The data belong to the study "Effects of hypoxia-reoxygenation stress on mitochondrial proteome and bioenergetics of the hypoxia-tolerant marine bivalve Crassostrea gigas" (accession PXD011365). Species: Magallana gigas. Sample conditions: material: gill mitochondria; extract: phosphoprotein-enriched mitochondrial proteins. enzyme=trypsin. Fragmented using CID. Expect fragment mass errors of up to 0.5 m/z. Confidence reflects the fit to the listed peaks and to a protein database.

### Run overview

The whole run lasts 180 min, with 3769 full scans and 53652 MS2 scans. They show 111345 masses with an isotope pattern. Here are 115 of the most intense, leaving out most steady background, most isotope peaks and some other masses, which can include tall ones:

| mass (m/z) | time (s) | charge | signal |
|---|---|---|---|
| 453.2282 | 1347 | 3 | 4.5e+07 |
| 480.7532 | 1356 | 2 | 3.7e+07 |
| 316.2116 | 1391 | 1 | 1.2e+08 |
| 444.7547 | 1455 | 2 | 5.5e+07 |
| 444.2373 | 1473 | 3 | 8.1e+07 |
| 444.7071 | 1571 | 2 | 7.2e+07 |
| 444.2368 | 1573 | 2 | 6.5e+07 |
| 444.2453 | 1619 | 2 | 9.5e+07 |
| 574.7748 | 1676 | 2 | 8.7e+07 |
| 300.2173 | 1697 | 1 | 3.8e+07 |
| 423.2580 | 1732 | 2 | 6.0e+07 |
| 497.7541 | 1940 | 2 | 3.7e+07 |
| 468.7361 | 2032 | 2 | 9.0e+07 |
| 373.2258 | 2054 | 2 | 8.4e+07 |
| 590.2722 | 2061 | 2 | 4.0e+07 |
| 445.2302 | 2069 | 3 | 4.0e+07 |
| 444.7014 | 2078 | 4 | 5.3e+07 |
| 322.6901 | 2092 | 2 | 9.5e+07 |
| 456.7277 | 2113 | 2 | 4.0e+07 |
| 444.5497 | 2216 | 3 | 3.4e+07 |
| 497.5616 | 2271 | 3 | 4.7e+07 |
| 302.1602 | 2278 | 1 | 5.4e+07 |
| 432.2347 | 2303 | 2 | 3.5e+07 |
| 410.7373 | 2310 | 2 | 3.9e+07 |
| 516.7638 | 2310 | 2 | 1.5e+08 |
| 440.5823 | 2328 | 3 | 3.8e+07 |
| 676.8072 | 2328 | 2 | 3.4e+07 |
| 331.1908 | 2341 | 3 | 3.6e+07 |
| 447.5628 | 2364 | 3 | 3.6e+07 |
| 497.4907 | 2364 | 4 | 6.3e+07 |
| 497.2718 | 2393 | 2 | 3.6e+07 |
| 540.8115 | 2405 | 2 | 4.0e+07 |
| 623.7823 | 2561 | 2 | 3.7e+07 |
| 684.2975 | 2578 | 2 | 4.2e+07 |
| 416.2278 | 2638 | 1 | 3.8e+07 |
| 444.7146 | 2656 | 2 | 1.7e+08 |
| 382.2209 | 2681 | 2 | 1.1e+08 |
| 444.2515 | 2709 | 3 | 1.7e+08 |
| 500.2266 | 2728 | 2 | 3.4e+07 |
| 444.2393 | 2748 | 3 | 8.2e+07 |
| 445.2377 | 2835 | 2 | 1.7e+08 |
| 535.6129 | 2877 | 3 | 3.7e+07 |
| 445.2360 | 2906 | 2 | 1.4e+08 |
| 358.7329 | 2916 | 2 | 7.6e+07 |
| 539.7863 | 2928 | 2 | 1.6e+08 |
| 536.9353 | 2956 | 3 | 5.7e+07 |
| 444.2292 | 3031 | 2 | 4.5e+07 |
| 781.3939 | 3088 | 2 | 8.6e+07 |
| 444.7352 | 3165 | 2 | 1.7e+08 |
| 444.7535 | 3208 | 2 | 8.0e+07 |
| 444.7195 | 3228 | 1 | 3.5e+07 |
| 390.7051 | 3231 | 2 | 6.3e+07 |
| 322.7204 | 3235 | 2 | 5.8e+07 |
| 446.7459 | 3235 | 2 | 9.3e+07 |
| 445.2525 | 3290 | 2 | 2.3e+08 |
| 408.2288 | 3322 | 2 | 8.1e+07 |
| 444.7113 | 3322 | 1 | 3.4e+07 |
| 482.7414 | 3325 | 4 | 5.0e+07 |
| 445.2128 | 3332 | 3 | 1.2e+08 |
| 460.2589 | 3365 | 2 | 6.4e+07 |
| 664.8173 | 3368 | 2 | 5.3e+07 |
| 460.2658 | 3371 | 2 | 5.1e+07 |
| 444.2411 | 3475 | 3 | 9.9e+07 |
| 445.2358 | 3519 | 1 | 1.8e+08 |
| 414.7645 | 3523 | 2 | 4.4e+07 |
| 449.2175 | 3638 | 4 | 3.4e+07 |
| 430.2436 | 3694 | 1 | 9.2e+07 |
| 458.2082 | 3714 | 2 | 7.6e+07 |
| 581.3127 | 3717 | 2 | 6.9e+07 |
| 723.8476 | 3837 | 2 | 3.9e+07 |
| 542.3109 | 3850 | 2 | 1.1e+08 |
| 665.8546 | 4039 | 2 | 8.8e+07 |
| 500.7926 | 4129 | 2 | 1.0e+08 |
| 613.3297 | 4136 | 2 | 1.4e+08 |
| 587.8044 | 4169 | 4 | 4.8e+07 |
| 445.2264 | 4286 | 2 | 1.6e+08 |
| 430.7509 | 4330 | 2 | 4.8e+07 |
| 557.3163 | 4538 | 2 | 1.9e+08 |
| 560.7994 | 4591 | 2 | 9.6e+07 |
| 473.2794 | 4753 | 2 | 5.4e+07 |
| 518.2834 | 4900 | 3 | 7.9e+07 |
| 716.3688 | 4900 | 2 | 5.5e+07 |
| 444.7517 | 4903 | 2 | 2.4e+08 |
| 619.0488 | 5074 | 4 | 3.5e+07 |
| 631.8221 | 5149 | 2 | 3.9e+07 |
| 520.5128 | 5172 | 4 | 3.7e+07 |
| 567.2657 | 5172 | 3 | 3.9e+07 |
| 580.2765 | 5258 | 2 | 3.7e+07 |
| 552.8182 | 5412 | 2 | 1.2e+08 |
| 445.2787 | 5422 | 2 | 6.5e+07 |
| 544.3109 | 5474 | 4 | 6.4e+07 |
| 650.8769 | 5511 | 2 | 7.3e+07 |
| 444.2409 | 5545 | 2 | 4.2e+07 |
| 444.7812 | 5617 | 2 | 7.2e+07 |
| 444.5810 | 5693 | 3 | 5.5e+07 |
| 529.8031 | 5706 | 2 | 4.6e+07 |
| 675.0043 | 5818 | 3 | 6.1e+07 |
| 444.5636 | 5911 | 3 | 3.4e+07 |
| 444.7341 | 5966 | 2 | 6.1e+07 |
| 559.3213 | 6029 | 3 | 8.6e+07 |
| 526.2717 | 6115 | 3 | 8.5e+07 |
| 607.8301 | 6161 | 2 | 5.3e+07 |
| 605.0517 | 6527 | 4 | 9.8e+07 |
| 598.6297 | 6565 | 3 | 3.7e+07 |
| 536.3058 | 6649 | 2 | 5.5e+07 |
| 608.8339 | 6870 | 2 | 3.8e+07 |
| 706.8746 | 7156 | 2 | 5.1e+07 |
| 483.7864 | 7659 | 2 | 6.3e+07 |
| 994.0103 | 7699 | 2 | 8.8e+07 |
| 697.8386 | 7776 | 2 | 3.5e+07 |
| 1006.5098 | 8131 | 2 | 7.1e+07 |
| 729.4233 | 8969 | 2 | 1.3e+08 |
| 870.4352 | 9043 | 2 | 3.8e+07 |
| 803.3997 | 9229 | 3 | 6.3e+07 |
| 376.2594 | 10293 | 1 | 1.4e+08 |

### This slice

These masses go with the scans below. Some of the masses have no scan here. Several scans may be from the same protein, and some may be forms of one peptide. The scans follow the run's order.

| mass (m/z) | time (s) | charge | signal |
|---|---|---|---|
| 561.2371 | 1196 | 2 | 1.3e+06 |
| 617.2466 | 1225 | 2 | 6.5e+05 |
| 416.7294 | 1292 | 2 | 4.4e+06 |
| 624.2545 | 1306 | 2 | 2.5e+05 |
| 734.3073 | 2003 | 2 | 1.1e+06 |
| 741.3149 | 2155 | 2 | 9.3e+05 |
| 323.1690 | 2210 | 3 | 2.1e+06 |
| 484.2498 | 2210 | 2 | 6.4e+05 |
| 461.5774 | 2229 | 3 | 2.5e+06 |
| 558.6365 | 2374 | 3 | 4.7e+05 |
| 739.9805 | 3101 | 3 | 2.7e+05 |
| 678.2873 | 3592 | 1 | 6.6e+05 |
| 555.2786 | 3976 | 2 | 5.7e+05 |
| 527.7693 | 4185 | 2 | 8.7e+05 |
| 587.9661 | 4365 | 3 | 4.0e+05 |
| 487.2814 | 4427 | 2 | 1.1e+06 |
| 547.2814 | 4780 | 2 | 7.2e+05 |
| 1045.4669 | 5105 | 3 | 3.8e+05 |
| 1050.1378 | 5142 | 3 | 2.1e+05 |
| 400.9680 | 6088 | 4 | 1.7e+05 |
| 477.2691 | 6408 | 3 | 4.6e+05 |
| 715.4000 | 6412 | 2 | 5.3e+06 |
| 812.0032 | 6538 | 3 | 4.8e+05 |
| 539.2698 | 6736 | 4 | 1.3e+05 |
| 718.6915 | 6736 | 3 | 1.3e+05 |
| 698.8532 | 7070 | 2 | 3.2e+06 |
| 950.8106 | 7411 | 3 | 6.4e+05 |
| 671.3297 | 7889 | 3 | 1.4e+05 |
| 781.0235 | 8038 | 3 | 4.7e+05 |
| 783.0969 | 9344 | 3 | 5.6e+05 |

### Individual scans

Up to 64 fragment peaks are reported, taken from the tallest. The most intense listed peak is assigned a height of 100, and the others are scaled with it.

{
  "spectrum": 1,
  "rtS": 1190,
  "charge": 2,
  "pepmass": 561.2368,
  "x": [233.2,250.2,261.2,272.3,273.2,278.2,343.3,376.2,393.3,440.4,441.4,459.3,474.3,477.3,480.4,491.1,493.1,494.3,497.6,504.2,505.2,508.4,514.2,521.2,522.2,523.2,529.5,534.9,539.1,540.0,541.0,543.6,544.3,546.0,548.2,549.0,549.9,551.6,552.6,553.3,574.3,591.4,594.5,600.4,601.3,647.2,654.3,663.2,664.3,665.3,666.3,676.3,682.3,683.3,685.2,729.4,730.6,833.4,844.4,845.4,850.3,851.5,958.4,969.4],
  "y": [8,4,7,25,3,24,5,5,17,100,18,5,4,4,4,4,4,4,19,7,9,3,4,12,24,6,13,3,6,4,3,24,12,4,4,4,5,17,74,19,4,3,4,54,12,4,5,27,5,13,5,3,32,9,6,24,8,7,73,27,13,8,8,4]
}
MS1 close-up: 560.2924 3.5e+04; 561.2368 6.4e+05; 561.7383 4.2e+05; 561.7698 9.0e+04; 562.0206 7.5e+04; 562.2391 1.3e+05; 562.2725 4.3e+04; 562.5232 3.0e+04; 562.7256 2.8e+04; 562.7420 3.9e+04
Top hit: YNDEC(cam)PAPR (0.99)
Source protein: Sushi, von Willebrand factor type A, EGF and pentraxin domain-containing protein 1 (A0A8W8JQB4, Magallana gigas)
Fragment matches: a2 (250.2), b2-NH3 (261.2), y2 (272.3), b2 (278.2), y3 (343.3), b3-NH3 (376.2), b3 (393.3), y4 (440.4), y4 13C (441.4), b4-H2O (504.2), b4-NH3 (505.2), b4 (522.2), b4 13C (523.2), precursor-H2O++ (552.6), y5 (600.4), y5 13C (601.3), a5 (654.3), b5-NH3 (665.3), b5-NH3 13C (666.3), b5 (682.3), b5 13C (683.3), y6 (729.4), y6 13C (730.6), b7-NH3 (833.4), y7 (844.4), y7 13C (845.4), b7 (850.3), b7 13C (851.5), y8 (958.4)

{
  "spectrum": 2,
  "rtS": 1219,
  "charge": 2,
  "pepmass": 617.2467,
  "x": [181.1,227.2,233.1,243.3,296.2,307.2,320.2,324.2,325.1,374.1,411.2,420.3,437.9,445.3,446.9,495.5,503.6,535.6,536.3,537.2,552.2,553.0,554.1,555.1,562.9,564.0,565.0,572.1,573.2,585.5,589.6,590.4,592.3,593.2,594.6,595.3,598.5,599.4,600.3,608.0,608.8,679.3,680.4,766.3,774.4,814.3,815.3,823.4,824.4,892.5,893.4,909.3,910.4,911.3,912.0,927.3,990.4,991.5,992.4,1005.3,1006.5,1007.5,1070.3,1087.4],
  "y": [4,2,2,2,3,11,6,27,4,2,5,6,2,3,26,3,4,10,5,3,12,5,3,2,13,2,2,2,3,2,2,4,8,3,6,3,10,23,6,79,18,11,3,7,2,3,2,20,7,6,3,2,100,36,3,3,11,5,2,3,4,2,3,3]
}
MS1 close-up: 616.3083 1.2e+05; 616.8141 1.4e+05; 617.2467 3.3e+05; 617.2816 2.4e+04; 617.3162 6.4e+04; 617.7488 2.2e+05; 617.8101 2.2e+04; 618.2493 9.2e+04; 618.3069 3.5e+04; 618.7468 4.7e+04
Top hit: YC(cam)SGSSGDIC(cam)K (0.99)
Source protein: Sushi, von Willebrand factor type A, EGF and pentraxin domain-containing protein 1 (A0A8W8JQB4, Magallana gigas)
Fragment matches: a2 (296.2), y2 (307.2), b2 (324.2), b3 (411.2), y3 (420.3), y9-H2O++ (446.9), y10++ (535.6), y5 (592.3), y5 13C (593.2), precursor-H2O++ (608.0), y6 (679.3), y6 13C (680.4), y7 (766.3), b8 (814.3), b8 13C (815.3), y8 (823.4), y8 13C (824.4), y9-H2O (892.5), b9-H2O (909.3), y9 (910.4), y9 13C (911.3), b9 (927.3), b10 (1087.4)

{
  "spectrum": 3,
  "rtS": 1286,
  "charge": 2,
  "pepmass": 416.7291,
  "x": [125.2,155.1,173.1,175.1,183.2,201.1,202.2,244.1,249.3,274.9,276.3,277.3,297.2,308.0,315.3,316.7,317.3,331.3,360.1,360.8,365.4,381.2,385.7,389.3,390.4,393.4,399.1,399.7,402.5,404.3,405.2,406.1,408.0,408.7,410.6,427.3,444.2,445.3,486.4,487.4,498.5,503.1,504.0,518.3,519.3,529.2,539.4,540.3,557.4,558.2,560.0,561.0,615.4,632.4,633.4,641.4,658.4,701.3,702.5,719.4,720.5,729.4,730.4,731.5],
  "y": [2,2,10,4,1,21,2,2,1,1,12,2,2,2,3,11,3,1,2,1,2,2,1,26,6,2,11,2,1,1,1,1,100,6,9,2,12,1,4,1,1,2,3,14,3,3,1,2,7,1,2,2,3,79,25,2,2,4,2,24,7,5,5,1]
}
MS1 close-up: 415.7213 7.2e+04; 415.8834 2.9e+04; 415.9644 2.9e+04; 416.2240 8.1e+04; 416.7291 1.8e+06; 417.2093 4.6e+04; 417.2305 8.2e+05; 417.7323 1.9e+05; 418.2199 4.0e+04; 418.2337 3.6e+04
Top hit: LSNEITR (0.99)
Source protein: Sushi, von Willebrand factor type A, EGF and pentraxin domain-containing protein 1 (A0A8W8JQB4, Magallana gigas)
Fragment matches: a2 (173.1), y1 (175.1), b2 (201.1), y2 (276.3), b3 (315.3), y5++ (316.7), y3 (389.3), y3 13C (390.4), precursor-H2O++ (408.0), b4 (444.2), b4 13C (445.3), y4 (518.3), y4 13C (519.3), b5 (557.4), b5 13C (558.2), y5-NH3 (615.4), y5 (632.4), y5 13C (633.4), b6 (658.4), y6-H2O (701.3), y6-H2O 13C (702.5), y6 (719.4), y6 13C (720.5)

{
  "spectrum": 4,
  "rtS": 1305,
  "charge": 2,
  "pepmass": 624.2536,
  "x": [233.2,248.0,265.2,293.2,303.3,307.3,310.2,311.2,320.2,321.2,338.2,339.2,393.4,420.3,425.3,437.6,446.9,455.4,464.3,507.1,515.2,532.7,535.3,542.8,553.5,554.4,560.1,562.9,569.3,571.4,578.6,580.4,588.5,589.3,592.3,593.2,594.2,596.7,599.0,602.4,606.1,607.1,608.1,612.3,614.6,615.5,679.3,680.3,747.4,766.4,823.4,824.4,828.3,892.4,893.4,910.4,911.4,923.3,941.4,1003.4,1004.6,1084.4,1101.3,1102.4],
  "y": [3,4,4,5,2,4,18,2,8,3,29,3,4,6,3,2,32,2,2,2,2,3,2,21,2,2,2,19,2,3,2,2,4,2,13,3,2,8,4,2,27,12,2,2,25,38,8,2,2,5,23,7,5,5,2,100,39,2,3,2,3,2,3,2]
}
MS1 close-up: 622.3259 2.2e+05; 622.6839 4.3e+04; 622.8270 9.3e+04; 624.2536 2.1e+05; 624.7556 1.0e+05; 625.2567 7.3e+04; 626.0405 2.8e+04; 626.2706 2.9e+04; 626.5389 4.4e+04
Relative to scan 2, the neutral mass is about 14.01 Da heavier. Recurring here: that scan's y2, y3, y5, y6, y7, y8 and y9. Moved by the same mass, divided by the ion's charge: that scan's b2 to 338.2, b8 to 828.3, b9 to 941.4, b10 to 1101.3, y10++ to 542.8.
Top hit: YC(pam)SGSSGDIC(cam)K (0.90)
Source protein: Sushi, von Willebrand factor type A, EGF and pentraxin domain-containing protein 1 (A0A8W8JQB4, Magallana gigas)
Fragment matches: y2 (307.3), a2 (310.2), b2-H2O (320.2), b2 (338.2), y3 (420.3), y9-H2O++ (446.9), b4-H2O (464.3), y4 (535.3), y10++ (542.8), b5 (569.3), y5 (592.3), y5 13C (593.2), precursor-H2O++ (615.5), y6 (679.3), y6 13C (680.3), y7 (766.4), y8 (823.4), y8 13C (824.4), b8 (828.3), y9-H2O (892.4), y9 (910.4), y9 13C (911.4), b9-H2O (923.3), b9 (941.4), y10 (1084.4), b10 (1101.3), b10 13C (1102.4)

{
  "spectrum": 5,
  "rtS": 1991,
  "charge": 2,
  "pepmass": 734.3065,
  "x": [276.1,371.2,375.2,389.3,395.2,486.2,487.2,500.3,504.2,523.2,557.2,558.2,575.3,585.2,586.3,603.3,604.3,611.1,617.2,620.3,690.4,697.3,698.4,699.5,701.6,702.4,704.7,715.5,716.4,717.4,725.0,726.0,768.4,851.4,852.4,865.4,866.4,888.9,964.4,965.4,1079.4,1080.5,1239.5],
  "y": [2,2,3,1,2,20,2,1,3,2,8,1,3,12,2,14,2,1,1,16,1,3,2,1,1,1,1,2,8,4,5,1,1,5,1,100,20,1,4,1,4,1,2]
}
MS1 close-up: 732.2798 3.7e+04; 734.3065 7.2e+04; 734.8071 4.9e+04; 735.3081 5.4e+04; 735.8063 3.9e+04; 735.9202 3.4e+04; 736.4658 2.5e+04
Top hit: EVC(cam)DVPAC(cam)STSDK (0.99)
Source protein: Sushi, von Willebrand factor type A, EGF and pentraxin domain-containing protein 1 (A0A8W8JQB4, Magallana gigas)
Fragment matches: b3-H2O (371.2), b4-H2O (486.2), b4-H2O 13C (487.2), b4 (504.2), a5 (575.3), b5-H2O (585.2), b5 (603.3), b5 13C (604.3), y11++ (620.3), y6 (697.3), y6 13C (698.4), y8 (865.4), y8 13C (866.4), y9 (964.4), y9 13C (965.4), y10 (1079.4), y10 13C (1080.5), y11 (1239.5)

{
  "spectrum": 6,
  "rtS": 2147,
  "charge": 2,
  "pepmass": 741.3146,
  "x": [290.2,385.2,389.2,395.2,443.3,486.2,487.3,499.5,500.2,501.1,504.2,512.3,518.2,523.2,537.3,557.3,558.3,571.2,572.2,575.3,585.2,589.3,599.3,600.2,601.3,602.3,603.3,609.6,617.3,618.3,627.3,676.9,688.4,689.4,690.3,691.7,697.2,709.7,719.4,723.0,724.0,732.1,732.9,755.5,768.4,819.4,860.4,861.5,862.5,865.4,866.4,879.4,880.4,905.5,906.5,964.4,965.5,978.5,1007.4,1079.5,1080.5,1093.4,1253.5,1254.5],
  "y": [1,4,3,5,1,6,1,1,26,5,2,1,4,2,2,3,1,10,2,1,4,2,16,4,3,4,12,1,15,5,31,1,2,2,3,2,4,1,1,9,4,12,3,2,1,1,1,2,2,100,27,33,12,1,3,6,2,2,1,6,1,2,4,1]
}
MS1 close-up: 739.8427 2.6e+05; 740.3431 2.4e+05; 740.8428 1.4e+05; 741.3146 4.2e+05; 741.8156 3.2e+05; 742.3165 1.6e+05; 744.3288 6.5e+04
Top hit: unidentified

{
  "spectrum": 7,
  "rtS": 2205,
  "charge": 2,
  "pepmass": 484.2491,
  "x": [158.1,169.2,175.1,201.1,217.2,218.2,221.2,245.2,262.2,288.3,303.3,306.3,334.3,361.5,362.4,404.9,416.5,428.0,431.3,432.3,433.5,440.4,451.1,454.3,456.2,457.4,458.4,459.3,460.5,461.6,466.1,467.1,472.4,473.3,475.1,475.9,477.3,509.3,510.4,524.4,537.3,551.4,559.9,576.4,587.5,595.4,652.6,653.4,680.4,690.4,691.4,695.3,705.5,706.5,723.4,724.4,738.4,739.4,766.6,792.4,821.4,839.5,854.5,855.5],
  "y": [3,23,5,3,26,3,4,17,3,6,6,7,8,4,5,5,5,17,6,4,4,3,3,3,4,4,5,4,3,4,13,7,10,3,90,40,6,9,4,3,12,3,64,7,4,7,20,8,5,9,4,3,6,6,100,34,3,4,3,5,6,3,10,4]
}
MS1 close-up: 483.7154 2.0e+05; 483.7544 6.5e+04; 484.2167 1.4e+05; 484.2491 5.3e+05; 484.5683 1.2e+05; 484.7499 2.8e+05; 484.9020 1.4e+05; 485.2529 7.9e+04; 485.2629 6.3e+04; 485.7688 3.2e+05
Top hit: LMADFKDK (0.99)
Source protein: Sushi, von Willebrand factor type A, EGF and pentraxin domain-containing protein 1 (A0A8W8JQB4, Magallana gigas)
Fragment matches: a2 (217.2), b2 (245.2), y2 (262.2), a3 (288.3), y7++ (428.0), b4 (431.3), precursor-H2O++ (475.1), y4 (537.3), y5 (652.6), y5 13C (653.4), y6-H2O (705.5), y6 (723.4), y6 13C (724.4), b7 (821.4), y7 (854.5), y7 13C (855.5)

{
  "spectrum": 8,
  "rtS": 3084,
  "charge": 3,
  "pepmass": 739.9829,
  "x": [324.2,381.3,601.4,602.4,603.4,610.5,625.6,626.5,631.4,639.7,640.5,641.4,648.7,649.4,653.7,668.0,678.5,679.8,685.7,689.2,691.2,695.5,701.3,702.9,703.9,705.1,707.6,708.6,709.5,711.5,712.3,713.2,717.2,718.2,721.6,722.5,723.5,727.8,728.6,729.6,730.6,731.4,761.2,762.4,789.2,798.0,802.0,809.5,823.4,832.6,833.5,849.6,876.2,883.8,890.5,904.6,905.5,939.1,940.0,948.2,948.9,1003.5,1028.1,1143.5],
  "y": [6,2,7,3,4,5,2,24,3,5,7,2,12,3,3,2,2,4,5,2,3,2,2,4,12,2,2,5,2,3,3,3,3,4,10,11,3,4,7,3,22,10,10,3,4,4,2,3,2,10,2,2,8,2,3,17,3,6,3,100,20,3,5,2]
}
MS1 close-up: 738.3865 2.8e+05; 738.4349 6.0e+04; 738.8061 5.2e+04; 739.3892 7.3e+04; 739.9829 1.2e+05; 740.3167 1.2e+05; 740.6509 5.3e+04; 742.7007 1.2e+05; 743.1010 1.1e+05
Top hit: YC(cam)SGSSGDIC(cam)KLEC(cam)PSNQR (0.99)
Source protein: Sushi, von Willebrand factor type A, EGF and pentraxin domain-containing protein 1 (A0A8W8JQB4, Magallana gigas)
Fragment matches: b2 (324.2), y5 (601.4), y5 13C (602.4), y17-H2O+++ (626.5), y11++ (702.9), y6 (761.2), y6 13C (762.4), y13++ (789.2), b14++ (809.5), y14++ (832.6), y15++ (876.2), y7 (890.5), y16++ (904.6), y17++ (948.2), y8 (1003.5), y18++ (1028.1)

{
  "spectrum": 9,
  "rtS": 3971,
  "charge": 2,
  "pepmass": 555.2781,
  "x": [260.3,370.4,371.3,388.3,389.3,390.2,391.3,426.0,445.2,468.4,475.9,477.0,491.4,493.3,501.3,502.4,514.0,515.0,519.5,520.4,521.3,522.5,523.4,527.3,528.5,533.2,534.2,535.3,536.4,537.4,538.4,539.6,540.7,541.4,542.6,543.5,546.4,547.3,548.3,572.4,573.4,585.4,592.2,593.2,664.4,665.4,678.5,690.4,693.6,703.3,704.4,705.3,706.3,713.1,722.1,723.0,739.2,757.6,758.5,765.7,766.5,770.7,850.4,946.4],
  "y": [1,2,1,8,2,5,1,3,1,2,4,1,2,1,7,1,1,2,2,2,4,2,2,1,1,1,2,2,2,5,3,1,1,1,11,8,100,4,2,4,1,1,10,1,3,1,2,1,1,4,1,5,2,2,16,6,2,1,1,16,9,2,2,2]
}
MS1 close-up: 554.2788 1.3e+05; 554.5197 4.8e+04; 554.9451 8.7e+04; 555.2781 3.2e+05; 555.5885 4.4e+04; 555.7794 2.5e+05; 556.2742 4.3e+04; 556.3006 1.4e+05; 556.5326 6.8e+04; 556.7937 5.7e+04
Top hit: QMM(ox)MAIQIK (0.70); or QM(ox)MMAIQIK (0.25)
Source protein: Sushi, von Willebrand factor type A, EGF and pentraxin domain-containing protein 1 (A0A8W8JQB4, Magallana gigas)
Fragment matches for the leading candidate: y3 (388.3), y3 13C (389.3), b3-NH3 (390.2), b3-NH3 13C (391.3), y8++ (491.4), y4 (501.3), y4 13C (502.4), b4-NH3 (521.3), precursor-H2O++ (546.4), y5 (572.4), y5 13C (573.4), b5-NH3 (592.2), b5-NH3 13C (593.2), y6 (703.3), b6-NH3 (705.3), b6-NH3 13C (706.3), b6 (722.1), b6 13C (723.0)

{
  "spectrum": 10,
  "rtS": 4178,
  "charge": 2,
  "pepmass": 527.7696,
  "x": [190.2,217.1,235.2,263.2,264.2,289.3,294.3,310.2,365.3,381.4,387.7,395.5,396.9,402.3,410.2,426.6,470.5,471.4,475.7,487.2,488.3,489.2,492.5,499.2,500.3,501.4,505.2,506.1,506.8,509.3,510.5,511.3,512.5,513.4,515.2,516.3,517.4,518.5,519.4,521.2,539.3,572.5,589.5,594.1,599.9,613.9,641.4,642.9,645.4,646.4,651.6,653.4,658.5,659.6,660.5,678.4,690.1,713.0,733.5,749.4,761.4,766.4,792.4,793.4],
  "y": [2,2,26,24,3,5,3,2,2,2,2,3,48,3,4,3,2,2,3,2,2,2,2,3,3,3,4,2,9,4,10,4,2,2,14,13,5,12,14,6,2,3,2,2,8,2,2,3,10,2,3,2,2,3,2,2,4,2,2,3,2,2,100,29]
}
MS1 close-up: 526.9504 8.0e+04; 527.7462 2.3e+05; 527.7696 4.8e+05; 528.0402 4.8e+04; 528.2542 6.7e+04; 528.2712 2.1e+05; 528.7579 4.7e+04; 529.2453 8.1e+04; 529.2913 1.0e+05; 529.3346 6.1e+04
Top hit: YVFENLNR (0.99)
Source protein: Methyltransferase type 11 domain-containing protein (A0A8W8LES0, Magallana gigas)
Fragment matches: a2 (235.2), b2 (263.2), y2 (289.3), y6++ (396.9), y3 (402.3), b3 (410.2), y4 (516.3), y4 13C (517.4), precursor-H2O++ (518.5), b4 (539.3), y5 (645.4), y5 13C (646.4), b6-NH3 (749.4), b6 (766.4), y6 (792.4), y6 13C (793.4)

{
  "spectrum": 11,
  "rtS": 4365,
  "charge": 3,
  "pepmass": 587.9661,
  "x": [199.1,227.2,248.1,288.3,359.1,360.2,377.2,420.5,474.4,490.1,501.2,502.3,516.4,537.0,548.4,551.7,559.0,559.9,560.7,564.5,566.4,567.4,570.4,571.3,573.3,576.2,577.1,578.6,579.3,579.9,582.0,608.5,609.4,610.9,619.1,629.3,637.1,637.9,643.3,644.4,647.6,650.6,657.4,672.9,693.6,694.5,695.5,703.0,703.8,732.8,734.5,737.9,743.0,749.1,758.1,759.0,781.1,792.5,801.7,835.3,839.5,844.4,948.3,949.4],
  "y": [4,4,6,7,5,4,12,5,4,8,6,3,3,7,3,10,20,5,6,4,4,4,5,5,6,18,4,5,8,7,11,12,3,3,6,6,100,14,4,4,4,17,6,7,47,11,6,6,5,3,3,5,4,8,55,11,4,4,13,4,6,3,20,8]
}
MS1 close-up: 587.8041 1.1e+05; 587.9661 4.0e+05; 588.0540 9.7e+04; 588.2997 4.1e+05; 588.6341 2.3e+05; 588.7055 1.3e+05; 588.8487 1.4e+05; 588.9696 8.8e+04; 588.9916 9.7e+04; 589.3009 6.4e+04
Top hit: C(cam)SELGVYNPLKPQEK (0.99)
Source protein: Sushi, von Willebrand factor type A, EGF and pentraxin domain-containing protein 1 (A0A8W8JQB4, Magallana gigas)
Fragment matches: b2 (248.1), b3 (377.2), b4 (490.1), y4 (501.2), y9++ (559.0), precursor-H2O+++ (582.0), y10++ (608.5), y5 (629.3), y11++ (637.1), y12++ (693.6), y13-H2O++ (749.1), y13++ (758.1), y14++ (801.7), y7 (839.5)

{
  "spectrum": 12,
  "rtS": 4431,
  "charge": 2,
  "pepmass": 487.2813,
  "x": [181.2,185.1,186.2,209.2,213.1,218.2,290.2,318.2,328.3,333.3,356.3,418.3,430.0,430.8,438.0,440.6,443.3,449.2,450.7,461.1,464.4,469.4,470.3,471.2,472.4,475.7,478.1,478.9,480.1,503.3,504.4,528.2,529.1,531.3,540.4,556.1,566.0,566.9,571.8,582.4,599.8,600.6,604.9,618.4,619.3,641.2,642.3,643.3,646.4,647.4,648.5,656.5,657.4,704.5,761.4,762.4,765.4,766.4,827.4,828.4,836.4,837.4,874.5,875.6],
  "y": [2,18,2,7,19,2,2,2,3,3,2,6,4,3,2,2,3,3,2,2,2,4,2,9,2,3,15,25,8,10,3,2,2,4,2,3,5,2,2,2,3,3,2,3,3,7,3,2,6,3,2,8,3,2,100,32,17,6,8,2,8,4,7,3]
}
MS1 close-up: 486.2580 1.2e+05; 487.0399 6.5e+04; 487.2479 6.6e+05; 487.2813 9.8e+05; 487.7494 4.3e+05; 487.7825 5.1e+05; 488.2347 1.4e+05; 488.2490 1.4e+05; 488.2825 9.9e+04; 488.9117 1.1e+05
Top hit: VLDDLSIAK (0.99)
Source protein: Uncharacterized protein (A0A8W8IGH8, Magallana gigas)
Fragment matches: a2 (185.1), b2 (213.1), b3 (328.3), y4 (418.3), b4 (443.3), precursor-H2O++ (478.1), y5 (531.3), y6 (646.4), y6 13C (647.4), y7 (761.4), y7 13C (762.4), b8 (827.4), b8 13C (828.4), y8 (874.5), y8 13C (875.6)

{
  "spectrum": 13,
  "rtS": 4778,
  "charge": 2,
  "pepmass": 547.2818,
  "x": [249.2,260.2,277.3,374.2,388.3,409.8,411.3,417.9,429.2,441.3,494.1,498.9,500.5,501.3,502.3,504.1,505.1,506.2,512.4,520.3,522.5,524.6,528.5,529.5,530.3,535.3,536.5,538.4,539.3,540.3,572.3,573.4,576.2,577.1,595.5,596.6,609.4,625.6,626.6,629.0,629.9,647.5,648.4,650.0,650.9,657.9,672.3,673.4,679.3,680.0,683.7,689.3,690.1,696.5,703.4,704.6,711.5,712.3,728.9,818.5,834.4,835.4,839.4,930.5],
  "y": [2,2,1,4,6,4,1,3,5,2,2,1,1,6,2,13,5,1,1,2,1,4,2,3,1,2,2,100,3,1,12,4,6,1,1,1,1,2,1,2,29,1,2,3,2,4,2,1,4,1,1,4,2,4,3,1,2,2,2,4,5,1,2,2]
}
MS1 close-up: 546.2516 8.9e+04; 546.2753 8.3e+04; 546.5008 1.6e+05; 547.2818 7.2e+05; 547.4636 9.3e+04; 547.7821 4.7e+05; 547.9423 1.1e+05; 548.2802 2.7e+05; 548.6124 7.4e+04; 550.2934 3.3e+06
Top hit: QMMMAIQIK (0.99)
Source protein: Sushi, von Willebrand factor type A, EGF and pentraxin domain-containing protein 1 (A0A8W8JQB4, Magallana gigas)
Fragment matches: b3-NH3 (374.2), y3 (388.3), y4 (501.3), y4 13C (502.3), b4-H2O (504.1), precursor-H2O++ (538.4), y5 (572.3), y5 13C (573.4), b5-NH3 (576.2), b5-NH3 13C (577.1), b6-NH3 (689.3), b6-NH3 13C (690.1), y6 (703.4), y6 13C (704.6)

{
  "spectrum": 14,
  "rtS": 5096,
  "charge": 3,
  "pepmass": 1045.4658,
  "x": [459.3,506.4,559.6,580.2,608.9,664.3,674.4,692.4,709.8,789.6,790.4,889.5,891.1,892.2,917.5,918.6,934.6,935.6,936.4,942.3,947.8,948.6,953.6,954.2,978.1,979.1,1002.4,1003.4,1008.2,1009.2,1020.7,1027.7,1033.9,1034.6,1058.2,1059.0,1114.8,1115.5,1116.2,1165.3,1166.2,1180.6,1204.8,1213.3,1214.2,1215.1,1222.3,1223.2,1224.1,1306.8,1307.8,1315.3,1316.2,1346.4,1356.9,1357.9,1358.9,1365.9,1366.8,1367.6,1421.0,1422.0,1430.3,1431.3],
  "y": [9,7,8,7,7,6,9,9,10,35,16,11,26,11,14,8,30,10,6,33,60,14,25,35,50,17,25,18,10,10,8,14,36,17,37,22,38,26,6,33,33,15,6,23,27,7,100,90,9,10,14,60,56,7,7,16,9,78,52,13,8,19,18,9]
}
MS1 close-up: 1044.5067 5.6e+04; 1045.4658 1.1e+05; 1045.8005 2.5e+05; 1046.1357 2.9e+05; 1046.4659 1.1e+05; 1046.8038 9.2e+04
Top hit: IYQTWNTLC(cam)SSSDC(cam)SDVSIKPSC(cam)GPGSK (0.99)
Source protein: Sushi, von Willebrand factor type A, EGF and pentraxin domain-containing protein 1 (A0A8W8JQB4, Magallana gigas)
Fragment matches: y9++ (459.3), b4 (506.4), y12++ (608.9), a5 (664.3), b5-H2O or y7-H2O (674.4), b5 or y7 (692.4), y14++ (709.8), y8 or y15++ (789.6), b7-H2O (889.5), y17++ (891.1), y9 (917.5), y9 13C (918.6), y18++ (934.6), y26+++ (953.6), y19++ (978.1), b8 (1020.7), y20++ (1058.2), y21++ (1114.8), y22++ (1165.3), b9 (1180.6), y23++ or b21++ (1222.3), y24++ (1315.3), y25++ (1365.9)

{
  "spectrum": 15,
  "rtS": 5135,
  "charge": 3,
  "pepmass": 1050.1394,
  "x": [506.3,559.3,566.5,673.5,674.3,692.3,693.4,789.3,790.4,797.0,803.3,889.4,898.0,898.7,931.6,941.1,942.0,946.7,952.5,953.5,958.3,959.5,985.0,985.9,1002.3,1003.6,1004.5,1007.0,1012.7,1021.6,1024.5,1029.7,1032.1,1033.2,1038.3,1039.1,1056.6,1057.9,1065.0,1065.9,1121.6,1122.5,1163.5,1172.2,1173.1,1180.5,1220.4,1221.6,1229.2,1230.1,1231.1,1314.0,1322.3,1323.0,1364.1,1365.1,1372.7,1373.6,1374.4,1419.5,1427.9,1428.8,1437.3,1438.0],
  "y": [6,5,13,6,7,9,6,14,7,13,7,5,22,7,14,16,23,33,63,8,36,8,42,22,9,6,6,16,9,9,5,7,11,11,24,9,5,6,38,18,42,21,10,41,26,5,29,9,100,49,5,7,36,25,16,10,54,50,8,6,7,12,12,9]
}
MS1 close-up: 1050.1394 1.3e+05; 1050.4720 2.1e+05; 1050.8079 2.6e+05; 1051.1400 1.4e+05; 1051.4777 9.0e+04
Top hit: unidentified

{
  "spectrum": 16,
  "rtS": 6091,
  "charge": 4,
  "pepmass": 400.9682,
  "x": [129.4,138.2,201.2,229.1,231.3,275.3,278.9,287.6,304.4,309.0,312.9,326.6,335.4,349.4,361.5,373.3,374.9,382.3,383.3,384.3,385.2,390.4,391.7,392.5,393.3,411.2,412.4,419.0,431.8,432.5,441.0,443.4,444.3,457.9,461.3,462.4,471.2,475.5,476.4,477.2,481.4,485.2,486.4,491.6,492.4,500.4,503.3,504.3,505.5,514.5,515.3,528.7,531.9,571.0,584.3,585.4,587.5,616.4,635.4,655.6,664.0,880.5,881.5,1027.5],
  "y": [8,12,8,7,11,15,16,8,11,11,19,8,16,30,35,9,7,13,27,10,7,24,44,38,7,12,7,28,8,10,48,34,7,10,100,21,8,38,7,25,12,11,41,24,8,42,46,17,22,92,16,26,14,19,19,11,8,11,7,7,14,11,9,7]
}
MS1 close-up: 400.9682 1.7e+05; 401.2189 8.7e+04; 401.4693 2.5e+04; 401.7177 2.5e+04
Top hit: C(cam)IHQILDFLADKK (0.99)
Source protein: Uncharacterized protein (A0A8W8IGH8, Magallana gigas)
Fragment matches: y4++ (231.3), y2 (275.3), y5++ (287.6), b5++ (326.6), y6++ (361.5), b6++ or a3 (383.3), y3 (390.4), b3 (411.2), y7++ (419.0), b7-H2O++ (431.8), b7++ (441.0), y11+++ (443.4), y4 (461.3), y4 13C (462.4), y8++ (475.5), b8-H2O++ (505.5), b8++ (514.5), y9++ (531.9), b9++ (571.0), b5-NH3 (635.4), b11++ (664.0), b7 (880.5), b8 (1027.5)

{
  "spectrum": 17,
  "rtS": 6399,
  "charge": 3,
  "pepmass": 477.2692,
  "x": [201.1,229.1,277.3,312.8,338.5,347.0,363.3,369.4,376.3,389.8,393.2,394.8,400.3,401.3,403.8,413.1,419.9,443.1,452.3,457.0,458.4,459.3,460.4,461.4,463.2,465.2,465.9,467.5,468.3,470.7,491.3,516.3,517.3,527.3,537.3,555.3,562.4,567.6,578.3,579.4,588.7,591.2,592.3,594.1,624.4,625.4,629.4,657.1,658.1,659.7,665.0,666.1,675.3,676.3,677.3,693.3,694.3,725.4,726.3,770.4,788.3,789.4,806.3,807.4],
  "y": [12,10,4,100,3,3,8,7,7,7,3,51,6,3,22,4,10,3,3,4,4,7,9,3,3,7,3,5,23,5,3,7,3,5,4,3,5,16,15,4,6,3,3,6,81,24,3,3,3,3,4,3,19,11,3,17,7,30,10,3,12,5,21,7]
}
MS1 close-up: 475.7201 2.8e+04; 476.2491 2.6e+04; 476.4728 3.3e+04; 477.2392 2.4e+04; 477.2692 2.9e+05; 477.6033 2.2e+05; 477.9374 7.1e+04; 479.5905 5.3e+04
Top hit: VFEETSLPGILPK (0.99)
Source protein: Sushi, von Willebrand factor type A, EGF and pentraxin domain-containing protein 1 (A0A8W8JQB4, Magallana gigas)
Fragment matches: b2-H2O (229.1), y6++ (312.8), b7-H2O++ (394.8), b7++ or y8-H2O++ (403.8), y5 (527.3), a5 (578.3), y6 (624.4), y6 13C (625.4), b6-H2O (675.3), b6-H2O 13C (676.3), b6 (693.3), b6 13C (694.3), b7-H2O (788.3), b7-H2O 13C (789.4), b7 (806.3), b7 13C (807.4)

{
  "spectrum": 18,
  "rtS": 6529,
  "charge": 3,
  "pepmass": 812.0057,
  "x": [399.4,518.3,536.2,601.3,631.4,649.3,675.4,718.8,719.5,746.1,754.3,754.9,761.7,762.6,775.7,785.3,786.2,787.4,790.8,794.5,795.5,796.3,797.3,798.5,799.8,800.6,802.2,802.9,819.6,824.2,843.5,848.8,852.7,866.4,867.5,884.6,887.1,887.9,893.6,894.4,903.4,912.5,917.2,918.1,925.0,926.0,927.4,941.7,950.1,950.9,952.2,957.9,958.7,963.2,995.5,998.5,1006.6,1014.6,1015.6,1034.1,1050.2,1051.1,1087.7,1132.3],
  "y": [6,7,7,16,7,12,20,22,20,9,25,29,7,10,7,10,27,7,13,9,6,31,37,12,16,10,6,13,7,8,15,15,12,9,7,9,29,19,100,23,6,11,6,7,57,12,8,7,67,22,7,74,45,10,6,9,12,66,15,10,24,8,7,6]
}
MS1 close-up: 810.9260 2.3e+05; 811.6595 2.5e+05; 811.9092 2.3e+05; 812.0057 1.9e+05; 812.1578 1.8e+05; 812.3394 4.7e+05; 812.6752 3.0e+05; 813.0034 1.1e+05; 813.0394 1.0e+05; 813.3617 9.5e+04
Top hit: GDYSLLFMASDDNGNTAMC(cam)HSK (0.90)
Source protein: Sushi, von Willebrand factor type A, EGF and pentraxin domain-containing protein 1 (A0A8W8JQB4, Magallana gigas)
Fragment matches: b5-H2O (518.3), b5 (536.2), b6-H2O (631.4), b6 (649.3), y12++ (675.4), y13++ (718.8), y14++ (754.3), b7 (796.3), b17++ (887.1), y16++ (893.6), b8 (927.4), y17++ (950.1), b9 (998.5), y18++ (1006.6), y19++ (1050.2)

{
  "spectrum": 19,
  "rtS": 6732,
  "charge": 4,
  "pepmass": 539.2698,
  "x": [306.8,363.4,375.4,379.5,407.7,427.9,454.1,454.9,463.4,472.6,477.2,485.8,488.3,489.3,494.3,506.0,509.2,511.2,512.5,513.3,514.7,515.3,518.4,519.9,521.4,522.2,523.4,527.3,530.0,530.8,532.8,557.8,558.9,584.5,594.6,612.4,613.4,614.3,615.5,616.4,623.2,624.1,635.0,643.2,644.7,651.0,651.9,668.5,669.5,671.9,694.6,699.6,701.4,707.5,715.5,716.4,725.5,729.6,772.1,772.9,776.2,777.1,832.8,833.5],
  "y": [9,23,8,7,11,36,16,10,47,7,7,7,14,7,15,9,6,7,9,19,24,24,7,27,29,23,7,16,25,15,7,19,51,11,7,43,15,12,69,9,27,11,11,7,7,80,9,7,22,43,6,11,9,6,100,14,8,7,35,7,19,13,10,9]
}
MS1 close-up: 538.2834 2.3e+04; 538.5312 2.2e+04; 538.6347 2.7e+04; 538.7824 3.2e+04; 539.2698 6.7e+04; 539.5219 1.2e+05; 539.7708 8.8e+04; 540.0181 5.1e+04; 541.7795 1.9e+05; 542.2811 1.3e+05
Top hit: RSPTAVLEALEETVGHEC(cam)R (0.99)
Source protein: Uncharacterized protein (A0A8W8IGH8, Magallana gigas)
Fragment matches: b6++ (306.8), b7++ (363.4), b8++ (427.9), b9++ (463.4), b5 (513.3), b10++ (519.9), y9++ (558.9), b11++ (584.5), b6 (612.4), b6 13C (613.4), y10++ (615.5), y11++ (651.0), b13++ (699.6), y12++ (715.5), b7 (725.5), y13++ (772.1)

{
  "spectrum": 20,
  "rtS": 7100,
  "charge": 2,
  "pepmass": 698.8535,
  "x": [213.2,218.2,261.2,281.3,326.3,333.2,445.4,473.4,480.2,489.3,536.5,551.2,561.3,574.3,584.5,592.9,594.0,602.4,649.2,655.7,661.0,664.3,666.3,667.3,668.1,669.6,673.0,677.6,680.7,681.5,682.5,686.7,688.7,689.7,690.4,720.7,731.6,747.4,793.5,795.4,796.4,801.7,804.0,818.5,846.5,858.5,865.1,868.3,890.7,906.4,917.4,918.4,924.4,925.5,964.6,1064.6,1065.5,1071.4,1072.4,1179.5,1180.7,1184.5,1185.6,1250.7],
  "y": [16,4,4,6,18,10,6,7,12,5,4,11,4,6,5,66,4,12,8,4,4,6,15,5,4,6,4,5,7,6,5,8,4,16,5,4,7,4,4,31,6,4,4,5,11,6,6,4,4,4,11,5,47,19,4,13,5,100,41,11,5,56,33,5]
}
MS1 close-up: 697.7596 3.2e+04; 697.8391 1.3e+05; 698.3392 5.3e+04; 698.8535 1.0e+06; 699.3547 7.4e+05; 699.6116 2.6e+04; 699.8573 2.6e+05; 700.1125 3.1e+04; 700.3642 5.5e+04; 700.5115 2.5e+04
Top hit: VLIFEEDAFDAK (0.99)
Source protein: Sushi, von Willebrand factor type A, EGF and pentraxin domain-containing protein 1 (A0A8W8JQB4, Magallana gigas)
Fragment matches: b2 (213.2), y2 (218.2), b3 (326.3), y3 (333.2), a4 (445.4), b4 (473.4), y4 (480.2), y5 (551.2), a5 (574.3), y10++ (592.9), b5 (602.4), y6-NH3 or y11++ (649.2), y6 (666.3), y6 13C (667.3), precursor-H2O++ (689.7), b6 (731.6), y7 (795.4), y7 13C (796.4), a7 (818.5), b7 (846.5), y8-H2O (906.4), b8 (917.4), b8 13C (918.4), y8 (924.4), y8 13C (925.5), b9 (1064.6), b9 13C (1065.5), y9 (1071.4), y9 13C (1072.4), b10 (1179.5), b10 13C (1180.7), y10 (1184.5), y10 13C (1185.6), b11 (1250.7)

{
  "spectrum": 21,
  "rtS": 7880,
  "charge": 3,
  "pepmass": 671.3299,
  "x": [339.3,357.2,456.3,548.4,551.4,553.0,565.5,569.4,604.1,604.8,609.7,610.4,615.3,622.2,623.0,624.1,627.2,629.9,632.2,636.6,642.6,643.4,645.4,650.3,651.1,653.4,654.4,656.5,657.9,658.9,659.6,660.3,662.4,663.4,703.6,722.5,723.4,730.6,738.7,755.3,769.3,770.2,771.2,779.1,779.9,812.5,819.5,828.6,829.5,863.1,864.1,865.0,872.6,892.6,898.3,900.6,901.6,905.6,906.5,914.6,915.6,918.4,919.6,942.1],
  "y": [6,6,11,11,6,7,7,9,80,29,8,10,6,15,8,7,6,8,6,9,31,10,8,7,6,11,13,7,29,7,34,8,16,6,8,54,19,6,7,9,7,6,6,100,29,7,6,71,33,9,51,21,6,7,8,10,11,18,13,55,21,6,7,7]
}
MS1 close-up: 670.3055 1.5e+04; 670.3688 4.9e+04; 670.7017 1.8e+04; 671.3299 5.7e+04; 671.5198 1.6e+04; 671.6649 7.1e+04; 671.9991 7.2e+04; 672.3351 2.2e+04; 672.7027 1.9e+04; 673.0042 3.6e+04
Top hit: SPTAVLEALEETVGHEC(pam)R (0.70)
Source protein: Uncharacterized protein (A0A8W8IGH8, Magallana gigas), if the peptide is right
Fragment matches: b4 (357.2), b5 (456.3), b6-H2O (551.4), b6 (569.4), y4 (615.3), y10++ (622.2), y17+++ (642.6), y11++ (657.9), y12++ (722.5), b8 (769.3), y6 (771.2), y13++ (779.1), y14++ (828.6), y15++ (864.1), y7 (872.6), y16-H2O++ (905.6), y16++ (914.6), b17++ (919.6)

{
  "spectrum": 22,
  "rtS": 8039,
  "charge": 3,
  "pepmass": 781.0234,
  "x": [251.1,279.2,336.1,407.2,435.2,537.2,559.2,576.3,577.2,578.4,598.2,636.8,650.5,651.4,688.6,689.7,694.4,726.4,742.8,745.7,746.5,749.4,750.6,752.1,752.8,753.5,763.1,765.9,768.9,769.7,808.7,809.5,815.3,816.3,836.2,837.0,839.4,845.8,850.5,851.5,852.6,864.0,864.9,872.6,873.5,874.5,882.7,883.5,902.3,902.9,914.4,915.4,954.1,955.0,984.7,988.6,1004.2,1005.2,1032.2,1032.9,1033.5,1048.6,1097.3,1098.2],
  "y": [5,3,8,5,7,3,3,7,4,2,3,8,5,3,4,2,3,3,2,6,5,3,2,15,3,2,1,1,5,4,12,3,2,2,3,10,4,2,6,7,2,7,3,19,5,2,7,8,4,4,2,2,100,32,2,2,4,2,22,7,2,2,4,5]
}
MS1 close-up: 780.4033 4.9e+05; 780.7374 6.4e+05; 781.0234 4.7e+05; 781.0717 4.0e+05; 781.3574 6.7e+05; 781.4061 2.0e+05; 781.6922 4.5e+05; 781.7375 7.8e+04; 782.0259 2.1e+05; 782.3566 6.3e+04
Top hit: DYGVYQIDDPFLYYNHYR (0.99)
Source protein: Uncharacterized protein (A0A8W8IGH8, Magallana gigas)
Fragment matches: b2 (279.2), b3 (336.1), b4 (435.2), b5 (598.2), y9++ (636.8), y10++ (694.4), b6 (726.4), y11++ or y5 (752.1), y12++ (808.7), b7 (839.4), y13++ (872.6), y14++ or b8 (954.1), y16++ (1032.2)

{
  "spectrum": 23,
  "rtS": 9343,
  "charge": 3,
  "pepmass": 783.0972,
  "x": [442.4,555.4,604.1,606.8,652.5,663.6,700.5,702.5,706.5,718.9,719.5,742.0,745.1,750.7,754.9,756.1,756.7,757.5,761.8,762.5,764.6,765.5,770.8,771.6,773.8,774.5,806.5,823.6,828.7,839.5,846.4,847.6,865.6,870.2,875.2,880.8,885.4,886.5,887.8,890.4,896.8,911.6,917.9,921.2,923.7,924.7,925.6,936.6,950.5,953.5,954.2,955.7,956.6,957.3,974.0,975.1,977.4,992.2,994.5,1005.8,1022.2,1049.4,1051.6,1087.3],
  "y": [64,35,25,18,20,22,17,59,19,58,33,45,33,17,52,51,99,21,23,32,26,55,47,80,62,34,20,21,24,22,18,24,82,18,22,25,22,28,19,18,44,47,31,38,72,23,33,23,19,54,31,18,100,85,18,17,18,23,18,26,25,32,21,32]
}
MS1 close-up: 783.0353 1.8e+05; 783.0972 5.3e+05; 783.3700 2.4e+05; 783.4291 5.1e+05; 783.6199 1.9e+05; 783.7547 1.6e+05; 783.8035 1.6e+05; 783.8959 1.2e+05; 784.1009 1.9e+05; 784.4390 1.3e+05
Top hit: VVSLVTALQPMDEVYFLPGLR (0.90)
Source protein: Uncharacterized protein (A0A8W8IGH8, Magallana gigas)
Fragment matches: y4 (442.4), y5 (555.4), b7-H2O (652.5), y6 (702.5), y12++ (718.9), b14++ (742.0), b8-H2O (765.5), b15++ (823.6), y14++ (839.5), y7-H2O (847.6), y7 (865.6), y15++ (875.2), b9 (911.6), y16++ (925.6), b17++ (953.5), b20++ (1087.3)

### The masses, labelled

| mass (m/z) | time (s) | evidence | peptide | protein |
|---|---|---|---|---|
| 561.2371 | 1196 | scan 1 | YNDEC(cam)PAPR | Sushi, von Willebrand factor type A, EGF and pentraxin domain-containing protein 1 (A0A8W8JQB4) |
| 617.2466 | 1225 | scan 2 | YC(cam)SGSSGDIC(cam)K | Sushi, von Willebrand factor type A, EGF and pentraxin domain-containing protein 1 (A0A8W8JQB4) |
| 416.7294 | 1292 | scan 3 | LSNEITR | Sushi, von Willebrand factor type A, EGF and pentraxin domain-containing protein 1 (A0A8W8JQB4) |
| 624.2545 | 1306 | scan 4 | YC(pam)SGSSGDIC(cam)K | Sushi, von Willebrand factor type A, EGF and pentraxin domain-containing protein 1 (A0A8W8JQB4) |
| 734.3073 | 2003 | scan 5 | EVC(cam)DVPAC(cam)STSDK | Sushi, von Willebrand factor type A, EGF and pentraxin domain-containing protein 1 (A0A8W8JQB4) |
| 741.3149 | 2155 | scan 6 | unknown | - |
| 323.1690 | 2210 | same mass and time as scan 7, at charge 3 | LMADFKDK | Sushi, von Willebrand factor type A, EGF and pentraxin domain-containing protein 1 (A0A8W8JQB4) |
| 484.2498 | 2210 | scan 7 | LMADFKDK | Sushi, von Willebrand factor type A, EGF and pentraxin domain-containing protein 1 (A0A8W8JQB4) |
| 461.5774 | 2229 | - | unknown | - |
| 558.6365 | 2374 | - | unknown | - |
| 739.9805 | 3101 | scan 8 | YC(cam)SGSSGDIC(cam)KLEC(cam)PSNQR | Sushi, von Willebrand factor type A, EGF and pentraxin domain-containing protein 1 (A0A8W8JQB4) |
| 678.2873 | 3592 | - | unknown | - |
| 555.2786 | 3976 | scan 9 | QMM(ox)MAIQIK (site uncertain) | Sushi, von Willebrand factor type A, EGF and pentraxin domain-containing protein 1 (A0A8W8JQB4) |
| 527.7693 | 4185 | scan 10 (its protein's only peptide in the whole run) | YVFENLNR | Methyltransferase type 11 domain-containing protein (A0A8W8LES0) (rests on one peptide) |
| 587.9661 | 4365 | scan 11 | C(cam)SELGVYNPLKPQEK | Sushi, von Willebrand factor type A, EGF and pentraxin domain-containing protein 1 (A0A8W8JQB4) |
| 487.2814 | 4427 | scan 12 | VLDDLSIAK | Uncharacterized protein (A0A8W8IGH8) |
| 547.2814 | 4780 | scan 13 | QMMMAIQIK | Sushi, von Willebrand factor type A, EGF and pentraxin domain-containing protein 1 (A0A8W8JQB4) |
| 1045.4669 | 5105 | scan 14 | IYQTWNTLC(cam)SSSDC(cam)SDVSIKPSC(cam)GPGSK | Sushi, von Willebrand factor type A, EGF and pentraxin domain-containing protein 1 (A0A8W8JQB4) |
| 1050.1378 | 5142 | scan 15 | unknown | - |
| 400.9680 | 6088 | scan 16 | C(cam)IHQILDFLADKK | Uncharacterized protein (A0A8W8IGH8) |
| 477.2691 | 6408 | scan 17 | VFEETSLPGILPK | Sushi, von Willebrand factor type A, EGF and pentraxin domain-containing protein 1 (A0A8W8JQB4) |
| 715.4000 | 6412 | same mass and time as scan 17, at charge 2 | VFEETSLPGILPK | Sushi, von Willebrand factor type A, EGF and pentraxin domain-containing protein 1 (A0A8W8JQB4) |
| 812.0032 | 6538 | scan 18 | GDYSLLFMASDDNGNTAMC(cam)HSK | Sushi, von Willebrand factor type A, EGF and pentraxin domain-containing protein 1 (A0A8W8JQB4) |
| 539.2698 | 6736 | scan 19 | RSPTAVLEALEETVGHEC(cam)R | Uncharacterized protein (A0A8W8IGH8) |
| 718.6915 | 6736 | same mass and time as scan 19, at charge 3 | RSPTAVLEALEETVGHEC(cam)R | Uncharacterized protein (A0A8W8IGH8) |
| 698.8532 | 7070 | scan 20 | VLIFEEDAFDAK | Sushi, von Willebrand factor type A, EGF and pentraxin domain-containing protein 1 (A0A8W8JQB4) |
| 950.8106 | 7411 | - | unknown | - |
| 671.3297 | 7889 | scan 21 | SPTAVLEALEETVGHEC(pam)R (uncertain) | Uncharacterized protein (A0A8W8IGH8), if the peptide is right |
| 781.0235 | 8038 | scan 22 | DYGVYQIDDPFLYYNHYR | Uncharacterized protein (A0A8W8IGH8) |
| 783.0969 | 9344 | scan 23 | VVSLVTALQPMDEVYFLPGLR | Uncharacterized protein (A0A8W8IGH8) |

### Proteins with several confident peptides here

- Scans 1, 2, 3, 4, 5, 7, 8, 9, 11, 13, 14, 17, 18 and 20: 12 peptides of Sushi, von Willebrand factor type A, EGF and pentraxin domain-containing protein 1 (A0A8W8JQB4, Magallana gigas). These scans cover residues 2402-2414, 2483-2495, 2547-2568, 2573-2581, 2588-2606, 2617-2631, 2671-2715, 2717-2723 and 2739-2750 of its 3097 residues.
- Scans 12, 16, 19, 22 and 23: 5 peptides of Uncharacterized protein (A0A8W8IGH8, Magallana gigas). These scans cover residues 51-87, 277-285, 455-475 and 503-515 of its 660 residues. Scan 21 may belong here too.